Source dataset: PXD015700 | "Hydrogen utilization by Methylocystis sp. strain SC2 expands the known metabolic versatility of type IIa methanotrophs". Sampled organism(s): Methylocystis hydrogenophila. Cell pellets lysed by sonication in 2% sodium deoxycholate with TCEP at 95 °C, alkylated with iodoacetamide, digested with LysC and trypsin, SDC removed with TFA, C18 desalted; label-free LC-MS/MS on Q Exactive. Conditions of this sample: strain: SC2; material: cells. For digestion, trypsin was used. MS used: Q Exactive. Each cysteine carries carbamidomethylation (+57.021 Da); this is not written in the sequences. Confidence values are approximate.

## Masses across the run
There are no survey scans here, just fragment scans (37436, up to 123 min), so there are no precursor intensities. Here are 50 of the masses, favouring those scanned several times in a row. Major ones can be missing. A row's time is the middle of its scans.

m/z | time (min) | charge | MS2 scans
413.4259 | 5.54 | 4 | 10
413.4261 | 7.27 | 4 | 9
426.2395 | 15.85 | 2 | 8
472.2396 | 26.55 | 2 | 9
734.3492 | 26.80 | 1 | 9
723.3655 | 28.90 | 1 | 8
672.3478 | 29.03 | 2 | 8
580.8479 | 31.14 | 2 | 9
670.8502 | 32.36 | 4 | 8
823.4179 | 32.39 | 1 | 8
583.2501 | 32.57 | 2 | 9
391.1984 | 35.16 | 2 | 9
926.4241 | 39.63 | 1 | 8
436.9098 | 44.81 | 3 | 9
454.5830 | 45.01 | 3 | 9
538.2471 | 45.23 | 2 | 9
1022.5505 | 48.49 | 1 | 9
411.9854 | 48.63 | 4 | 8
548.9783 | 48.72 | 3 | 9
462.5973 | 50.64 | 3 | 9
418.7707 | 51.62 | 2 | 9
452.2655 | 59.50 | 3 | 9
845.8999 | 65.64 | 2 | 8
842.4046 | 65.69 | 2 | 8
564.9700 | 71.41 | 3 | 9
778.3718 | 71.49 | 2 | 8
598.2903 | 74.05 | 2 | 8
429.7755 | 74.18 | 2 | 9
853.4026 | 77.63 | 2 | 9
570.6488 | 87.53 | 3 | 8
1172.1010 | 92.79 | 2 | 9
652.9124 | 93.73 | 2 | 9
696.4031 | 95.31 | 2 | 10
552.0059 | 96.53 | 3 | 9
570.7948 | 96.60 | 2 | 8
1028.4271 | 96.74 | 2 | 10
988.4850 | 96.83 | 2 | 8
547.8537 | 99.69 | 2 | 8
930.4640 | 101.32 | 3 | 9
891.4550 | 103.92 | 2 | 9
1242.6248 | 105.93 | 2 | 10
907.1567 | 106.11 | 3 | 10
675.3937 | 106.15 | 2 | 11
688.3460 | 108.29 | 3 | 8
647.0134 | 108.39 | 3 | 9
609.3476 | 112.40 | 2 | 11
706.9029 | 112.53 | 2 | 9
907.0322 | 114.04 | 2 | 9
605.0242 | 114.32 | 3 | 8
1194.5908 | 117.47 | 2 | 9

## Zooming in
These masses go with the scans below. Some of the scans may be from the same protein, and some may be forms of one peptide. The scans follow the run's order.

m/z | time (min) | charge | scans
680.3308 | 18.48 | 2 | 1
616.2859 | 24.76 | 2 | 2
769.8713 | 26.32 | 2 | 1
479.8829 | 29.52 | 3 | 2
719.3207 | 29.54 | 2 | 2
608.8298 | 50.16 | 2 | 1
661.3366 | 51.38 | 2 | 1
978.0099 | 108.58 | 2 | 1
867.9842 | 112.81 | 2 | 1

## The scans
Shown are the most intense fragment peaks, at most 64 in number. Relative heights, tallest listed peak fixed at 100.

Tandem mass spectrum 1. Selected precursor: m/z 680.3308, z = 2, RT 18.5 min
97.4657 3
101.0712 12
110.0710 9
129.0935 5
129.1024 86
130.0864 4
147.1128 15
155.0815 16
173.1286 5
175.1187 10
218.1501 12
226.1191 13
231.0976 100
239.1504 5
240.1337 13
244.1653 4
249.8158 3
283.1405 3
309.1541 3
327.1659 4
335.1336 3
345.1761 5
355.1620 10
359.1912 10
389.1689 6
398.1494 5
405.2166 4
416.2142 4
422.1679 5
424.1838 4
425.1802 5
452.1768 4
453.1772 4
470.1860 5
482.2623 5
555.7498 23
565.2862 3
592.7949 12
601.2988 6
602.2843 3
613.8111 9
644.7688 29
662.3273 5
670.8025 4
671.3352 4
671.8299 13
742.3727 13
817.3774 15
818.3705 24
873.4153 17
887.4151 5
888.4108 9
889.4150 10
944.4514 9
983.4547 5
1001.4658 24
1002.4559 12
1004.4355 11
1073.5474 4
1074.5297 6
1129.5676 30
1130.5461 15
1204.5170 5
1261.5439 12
Best candidate: KTDAGPTAMQKPD [0.99]
Protein: DUF2232 domain-containing protein (F7D13_00120, A0ABX6EM62, Methylocystis rosea)
Assignments:
mz,ion
101.0712,immonium Q
226.1191,internal AGP
231.0976,y2
327.1659,b3-H2O
345.1761,b3
359.1912,y3
416.2142,b4
565.2862,b11++
613.8111,b12++
671.3352,b7
742.3727,b8
873.4153,b9
944.4514,y9
983.4547,b10-H2O
1001.4658,b10
1129.5676,b11

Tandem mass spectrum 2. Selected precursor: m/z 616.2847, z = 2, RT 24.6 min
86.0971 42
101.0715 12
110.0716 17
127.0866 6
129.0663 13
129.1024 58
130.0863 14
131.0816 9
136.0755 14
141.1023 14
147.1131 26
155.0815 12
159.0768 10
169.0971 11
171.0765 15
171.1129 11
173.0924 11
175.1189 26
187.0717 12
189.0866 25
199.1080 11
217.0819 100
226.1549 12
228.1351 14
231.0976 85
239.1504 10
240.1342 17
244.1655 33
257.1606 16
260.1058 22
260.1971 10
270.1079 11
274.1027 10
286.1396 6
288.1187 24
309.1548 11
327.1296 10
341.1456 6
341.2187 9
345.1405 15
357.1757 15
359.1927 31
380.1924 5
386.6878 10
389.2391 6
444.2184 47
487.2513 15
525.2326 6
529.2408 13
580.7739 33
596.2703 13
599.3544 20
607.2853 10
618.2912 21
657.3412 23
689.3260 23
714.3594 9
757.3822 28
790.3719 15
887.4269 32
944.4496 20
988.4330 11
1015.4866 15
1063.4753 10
Relative to scan 1, the neutral mass is about 128.09 Da lighter. The peaks in common include that scan's y2, y3 and y9. Moved by the same mass: that scan's b3 to 217.0819 (b2 here), b4 to 288.1187 (b3 here).
Best candidate: TDAGPTAMQKPD [0.99]
Protein: DUF2232 domain-containing protein (F7D13_00120, A0ABX6EM62, Methylocystis rosea)
Assignments:
mz,ion
101.0715,immonium Q
127.0866,internal GP-CO
129.0663,internal AG
155.0815,internal GP
159.0768,internal DA-CO
171.1129,internal PT-CO
173.0924,internal TA
187.0717,internal DA
189.0866,a2
199.1080,internal PT
217.0819,b2
226.1549,internal KP
231.0976,y2
257.1606,internal QK
260.1058,internal MQ
270.1079,b3-H2O
288.1187,b3
327.1296,b4-H2O
341.1456,internal DAGP
345.1405,b4
359.1927,y3
386.6878,y7-H2O++
444.2184,y8++
487.2513,y4
525.2326,b6-H2O
529.2408,internal PTAMQ
596.2703,b7-H2O
607.2853,precursor-H2O++
618.2912,y5
657.3412,internal PTAMQK
689.3260,y6
790.3719,y7
887.4269,y8
944.4496,y9
1015.4866,y10

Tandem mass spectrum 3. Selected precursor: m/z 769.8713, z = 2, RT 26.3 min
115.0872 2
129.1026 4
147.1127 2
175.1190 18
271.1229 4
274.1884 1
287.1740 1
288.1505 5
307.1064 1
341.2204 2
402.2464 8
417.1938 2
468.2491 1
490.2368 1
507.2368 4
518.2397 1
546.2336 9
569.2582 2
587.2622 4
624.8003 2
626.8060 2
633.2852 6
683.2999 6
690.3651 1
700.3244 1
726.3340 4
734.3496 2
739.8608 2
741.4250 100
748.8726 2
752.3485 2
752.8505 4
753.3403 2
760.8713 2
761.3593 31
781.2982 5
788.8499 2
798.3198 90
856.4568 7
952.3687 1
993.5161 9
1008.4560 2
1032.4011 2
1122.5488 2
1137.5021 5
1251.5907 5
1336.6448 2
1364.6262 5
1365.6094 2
Best candidate: MREEHDPIEQVR [0.99]
Protein: Pyruvate dehydrogenase E1 component subunit alpha (pdhA, A0ABX6EC69, Methylocystis rosea)
Assignments:
mz,ion
175.1190,y1
271.1229,b2-NH3
274.1884,y2
288.1505,b2
402.2464,y3
417.1938,b3
468.2491,internal PIEQ
518.2397,a4
546.2336,b4
569.2582,b9++
633.2852,b10++
683.2999,b5
741.4250,y6
760.8713,precursor-H2O++
761.3593,precursor-NH3++
781.2982,b6-NH3
798.3198,b6
856.4568,y7
993.5161,y8
1008.4560,b8
1122.5488,y9
1137.5021,b9
1251.5907,y10
1364.6262,b11

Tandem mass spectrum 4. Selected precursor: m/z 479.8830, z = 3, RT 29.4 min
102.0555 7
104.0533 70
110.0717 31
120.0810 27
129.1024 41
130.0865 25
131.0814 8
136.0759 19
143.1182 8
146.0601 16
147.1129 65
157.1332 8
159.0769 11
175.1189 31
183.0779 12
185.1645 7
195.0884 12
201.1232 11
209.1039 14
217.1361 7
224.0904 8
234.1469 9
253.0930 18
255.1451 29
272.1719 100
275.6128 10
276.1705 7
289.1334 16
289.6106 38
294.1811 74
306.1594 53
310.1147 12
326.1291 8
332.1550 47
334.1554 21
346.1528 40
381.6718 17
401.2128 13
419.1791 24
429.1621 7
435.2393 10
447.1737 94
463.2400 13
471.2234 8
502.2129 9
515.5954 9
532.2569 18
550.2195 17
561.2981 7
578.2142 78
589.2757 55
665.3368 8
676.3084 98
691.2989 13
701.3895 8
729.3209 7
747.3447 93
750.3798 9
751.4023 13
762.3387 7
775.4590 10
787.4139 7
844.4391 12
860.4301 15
Best candidate: DHGHMLASGMEPR [0.99]
Protein: Pyruvate dehydrogenase E1 component subunit alpha (pdhA, A0ABX6EC69, Methylocystis rosea)
Assignments:
mz,ion
102.0555,immonium E
104.0533,immonium M
110.0717,immonium H
131.0814,internal AS-CO
159.0769,internal AS
175.1189,y1
195.0884,internal HG
224.0904,b4++
253.0930,b2
255.1451,y2-NH3
272.1719,y2
289.6106,b5++
310.1147,b3
326.1291,internal GHM
346.1528,b6++
381.6718,b7++
401.2128,y3
419.1791,a4
429.1621,b4-H2O
447.1737,b4
532.2569,y4
550.2195,a5
578.2142,b5
589.2757,y5
676.3084,y6
691.2989,b6
747.3447,y7
762.3387,b7
860.4301,y8

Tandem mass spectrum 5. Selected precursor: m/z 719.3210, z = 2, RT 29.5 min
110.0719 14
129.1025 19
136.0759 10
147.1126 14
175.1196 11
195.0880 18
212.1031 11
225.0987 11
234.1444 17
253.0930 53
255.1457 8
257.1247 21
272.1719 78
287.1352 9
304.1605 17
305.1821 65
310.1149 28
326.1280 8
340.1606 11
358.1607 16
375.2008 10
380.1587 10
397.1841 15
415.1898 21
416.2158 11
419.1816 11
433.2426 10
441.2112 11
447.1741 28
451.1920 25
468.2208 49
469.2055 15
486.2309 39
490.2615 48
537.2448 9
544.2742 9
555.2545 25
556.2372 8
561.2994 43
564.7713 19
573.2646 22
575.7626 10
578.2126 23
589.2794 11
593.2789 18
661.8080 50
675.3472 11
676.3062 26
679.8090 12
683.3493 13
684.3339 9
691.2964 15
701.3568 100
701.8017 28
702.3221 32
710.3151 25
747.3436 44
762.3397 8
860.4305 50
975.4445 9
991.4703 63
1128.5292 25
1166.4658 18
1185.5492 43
Same neutral mass as scan 4, at another charge and at about the same time. Recurring here: that scan's b6, b7, y1, y2, y5, y6, y7 and y8.
Best candidate: DHGHMLASGMEPR [0.99]
Protein: Pyruvate dehydrogenase E1 component subunit alpha (pdhA, A0ABX6EC69, Methylocystis rosea)
Assignments:
mz,ion
110.0719,immonium H
175.1196,y1
195.0880,internal HG
225.0987,a2
253.0930,b2
255.1457,y2-NH3
272.1719,y2
310.1149,b3
326.1280,internal GHM
419.1816,a4
447.1741,b4
564.7713,y10++
578.2126,b5
589.2794,y5
593.2789,y11++
661.8080,y12++
676.3062,y6
691.2964,b6
710.3151,precursor-H2O++
747.3436,y7
762.3397,b7
860.4305,y8
991.4703,y9
1128.5292,y10
1166.4658,b11
1185.5492,y11

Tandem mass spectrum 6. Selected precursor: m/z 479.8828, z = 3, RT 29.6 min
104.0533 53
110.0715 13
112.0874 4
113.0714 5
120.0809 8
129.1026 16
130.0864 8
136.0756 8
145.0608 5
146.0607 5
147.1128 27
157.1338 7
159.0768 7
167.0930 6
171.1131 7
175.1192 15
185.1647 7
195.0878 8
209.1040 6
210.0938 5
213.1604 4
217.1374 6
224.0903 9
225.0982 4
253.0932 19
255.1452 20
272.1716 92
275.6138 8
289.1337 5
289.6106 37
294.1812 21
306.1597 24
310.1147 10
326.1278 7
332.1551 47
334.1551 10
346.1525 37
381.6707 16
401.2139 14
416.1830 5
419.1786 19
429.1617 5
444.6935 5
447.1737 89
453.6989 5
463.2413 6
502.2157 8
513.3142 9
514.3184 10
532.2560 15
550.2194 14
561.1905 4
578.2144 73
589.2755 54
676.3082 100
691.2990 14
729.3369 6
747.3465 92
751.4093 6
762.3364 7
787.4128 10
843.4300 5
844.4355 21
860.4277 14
Same precursor as scan 4 and at about the same time. The peaks in common include scan 4's y1, y2, y3, y4, y5, y6, y7 and y8.
Best candidate: DHGHMLASGMEPR [0.99]
Protein: Pyruvate dehydrogenase E1 component subunit alpha (pdhA, A0ABX6EC69, Methylocystis rosea)
Assignments:
mz,ion
104.0533,immonium M
110.0715,immonium H
112.0874,immonium R-NH3
145.0608,internal SG
159.0768,internal AS
167.0930,internal HG-CO
175.1192,y1
195.0878,internal HG
224.0903,b4++
225.0982,a2
253.0932,b2
255.1452,y2-NH3
272.1716,y2
289.6106,b5++
310.1147,b3
326.1278,internal GHM
346.1525,b6++
381.6707,b7++
401.2139,y3
416.1830,b8-H2O++
419.1786,a4
429.1617,b4-H2O
444.6935,b9-H2O++
447.1737,b4
453.6989,b9++
532.2560,y4
550.2194,a5
578.2144,b5
589.2755,y5
676.3082,y6
691.2990,b6
729.3369,y7-H2O
747.3465,y7
762.3364,b7
860.4277,y8

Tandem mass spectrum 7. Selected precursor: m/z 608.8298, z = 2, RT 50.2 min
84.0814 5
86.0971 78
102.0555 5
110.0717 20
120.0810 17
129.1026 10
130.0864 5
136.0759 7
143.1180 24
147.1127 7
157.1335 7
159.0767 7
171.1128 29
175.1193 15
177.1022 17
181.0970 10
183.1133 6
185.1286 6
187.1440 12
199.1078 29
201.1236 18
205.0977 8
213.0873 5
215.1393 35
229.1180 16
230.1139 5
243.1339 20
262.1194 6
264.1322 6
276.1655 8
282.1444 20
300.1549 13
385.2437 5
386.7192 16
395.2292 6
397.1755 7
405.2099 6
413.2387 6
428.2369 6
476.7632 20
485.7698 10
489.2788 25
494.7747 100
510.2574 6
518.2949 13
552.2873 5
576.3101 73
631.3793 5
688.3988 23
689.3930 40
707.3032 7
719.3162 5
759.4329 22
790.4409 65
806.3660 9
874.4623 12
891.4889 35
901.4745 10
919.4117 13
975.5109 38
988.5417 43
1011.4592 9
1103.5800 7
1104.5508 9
Best candidate: IDPTTLSGSVAR [0.99]
Protein: DUF2232 domain-containing protein (F7D13_00120, A0ABX6EM62, Methylocystis rosea)
Assignments:
mz,ion
86.0971,immonium L/I
143.1180,internal VA-CO
171.1128,internal VA
175.1193,y1
181.0970,internal PT-H2O
187.1440,internal TL-CO
199.1078,internal PT
201.1236,a2
213.0873,internal DP
215.1393,internal TL
229.1180,b2
282.1444,internal PTT-H2O
300.1549,internal PTT
386.7192,y8-H2O++
413.2387,internal PTTL
485.7698,y10-H2O++
489.2788,y5
494.7747,y10++
510.2574,b5-H2O
552.2873,y11++
576.3101,y6
689.3930,y7
790.4409,y8
874.4623,y9-NH3
891.4889,y9
988.5417,y10

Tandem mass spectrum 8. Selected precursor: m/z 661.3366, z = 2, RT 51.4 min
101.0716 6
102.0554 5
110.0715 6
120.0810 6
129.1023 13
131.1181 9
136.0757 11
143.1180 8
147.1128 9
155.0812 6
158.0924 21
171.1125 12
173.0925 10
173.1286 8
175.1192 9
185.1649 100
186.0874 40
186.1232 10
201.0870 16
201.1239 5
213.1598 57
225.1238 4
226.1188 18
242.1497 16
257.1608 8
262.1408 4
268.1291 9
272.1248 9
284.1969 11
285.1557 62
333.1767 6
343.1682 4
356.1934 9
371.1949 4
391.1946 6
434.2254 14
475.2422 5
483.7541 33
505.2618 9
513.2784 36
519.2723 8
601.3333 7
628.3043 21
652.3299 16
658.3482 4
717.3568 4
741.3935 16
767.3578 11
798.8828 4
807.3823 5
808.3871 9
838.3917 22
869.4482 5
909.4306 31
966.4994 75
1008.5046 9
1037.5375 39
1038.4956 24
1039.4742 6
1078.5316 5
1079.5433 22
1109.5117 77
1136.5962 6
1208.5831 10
Best candidate: IVAEAADFATADK [0.99]
Protein: Pyruvate dehydrogenase E1 component subunit alpha (pdhA, A0ABX6EC69, Methylocystis rosea)
Assignments:
mz,ion
102.0554,immonium E
120.0810,immonium F
129.1023,y1-H2O
147.1128,y1
185.1649,a2
213.1598,b2
262.1408,y2
272.1248,internal AEA
284.1969,b3
333.1767,y3
371.1949,internal VAEA
391.1946,internal FATA
434.2254,y4
505.2618,y5
652.3299,y6
767.3578,y7
838.3917,y8
909.4306,y9
1109.5117,y11
1208.5831,y12

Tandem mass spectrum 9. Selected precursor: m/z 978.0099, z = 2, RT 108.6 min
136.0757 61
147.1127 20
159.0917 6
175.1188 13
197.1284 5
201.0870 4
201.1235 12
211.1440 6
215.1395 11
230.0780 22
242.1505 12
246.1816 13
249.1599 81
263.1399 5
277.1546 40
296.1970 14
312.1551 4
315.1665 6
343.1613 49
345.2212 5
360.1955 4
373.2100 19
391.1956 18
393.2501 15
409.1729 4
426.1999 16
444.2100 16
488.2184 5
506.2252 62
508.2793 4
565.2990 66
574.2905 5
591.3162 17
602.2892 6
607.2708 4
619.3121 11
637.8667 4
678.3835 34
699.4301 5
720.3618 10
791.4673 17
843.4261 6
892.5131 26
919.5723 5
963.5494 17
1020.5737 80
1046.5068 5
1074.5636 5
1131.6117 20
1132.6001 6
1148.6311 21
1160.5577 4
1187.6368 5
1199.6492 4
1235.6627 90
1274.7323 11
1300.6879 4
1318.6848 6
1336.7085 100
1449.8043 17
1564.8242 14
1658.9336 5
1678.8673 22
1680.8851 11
Best candidate: YINDLTSQGATLLGDFVK [0.99]
Protein: AI-2E family transporter (F7D13_02890, A0ABX6EEI3, Methylocystis rosea)
Assignments:
mz,ion
136.0757,immonium Y
147.1127,y1
197.1284,internal LT-H2O
215.1395,internal LT
230.0780,internal ND
246.1816,y2
249.1599,a2
277.1546,b2
343.1613,internal IND
391.1956,b3
393.2501,y3
444.2100,internal NDLT
488.2184,b4-H2O
506.2252,b4
508.2793,y4
565.2990,y5
591.3162,a5
602.2892,b5-NH3
619.3121,b5
678.3835,y6
720.3618,b6
791.4673,y7
892.5131,y8
963.5494,y9
1020.5737,y10
1131.6117,y11-NH3
1148.6311,y11
1235.6627,y12
1336.7085,y13
1449.8043,y14
1564.8242,y15
1678.8673,y16

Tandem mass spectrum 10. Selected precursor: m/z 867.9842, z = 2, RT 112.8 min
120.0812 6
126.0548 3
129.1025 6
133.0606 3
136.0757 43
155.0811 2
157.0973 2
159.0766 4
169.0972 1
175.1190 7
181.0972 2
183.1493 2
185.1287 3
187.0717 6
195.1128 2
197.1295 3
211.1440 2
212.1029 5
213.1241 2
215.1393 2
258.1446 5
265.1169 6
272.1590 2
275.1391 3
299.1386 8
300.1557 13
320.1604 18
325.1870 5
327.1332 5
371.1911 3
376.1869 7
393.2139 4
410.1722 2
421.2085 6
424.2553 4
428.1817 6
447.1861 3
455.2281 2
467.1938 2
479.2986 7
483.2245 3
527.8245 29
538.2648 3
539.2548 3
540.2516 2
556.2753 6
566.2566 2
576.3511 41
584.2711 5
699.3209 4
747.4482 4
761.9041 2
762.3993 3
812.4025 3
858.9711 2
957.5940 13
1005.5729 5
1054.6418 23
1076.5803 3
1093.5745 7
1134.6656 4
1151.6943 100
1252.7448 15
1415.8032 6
Best candidate: unassigned

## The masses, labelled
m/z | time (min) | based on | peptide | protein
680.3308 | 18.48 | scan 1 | KTDAGPTAMQKPD | DUF2232 domain-containing protein (A0ABX6EM62)
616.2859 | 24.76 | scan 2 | TDAGPTAMQKPD | DUF2232 domain-containing protein (A0ABX6EM62)
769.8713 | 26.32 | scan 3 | MREEHDPIEQVR | pdhA
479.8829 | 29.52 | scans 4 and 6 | DHGHMLASGMEPR | pdhA
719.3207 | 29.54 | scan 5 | DHGHMLASGMEPR | pdhA
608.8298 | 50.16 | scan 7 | IDPTTLSGSVAR | DUF2232 domain-containing protein (A0ABX6EM62)
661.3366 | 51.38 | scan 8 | IVAEAADFATADK | pdhA
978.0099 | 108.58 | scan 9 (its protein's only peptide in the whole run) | YINDLTSQGATLLGDFVK | AI-2E family transporter (A0ABX6EEI3) (rests on one peptide)
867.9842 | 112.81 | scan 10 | unknown | -

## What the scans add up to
- Scans 1, 2 and 7: 3 peptides of DUF2232 domain-containing protein (F7D13_00120, A0ABX6EM62, Methylocystis rosea). These scans cover residues 194-205 and 340-352 of its 352 residues.
- Scans 3, 4, 5, 6 and 8: 3 peptides of Pyruvate dehydrogenase E1 component subunit alpha (pdhA, A0ABX6EC69, Methylocystis rosea). These scans cover residues 82-94, 275-286 and 309-321 of its 334 residues.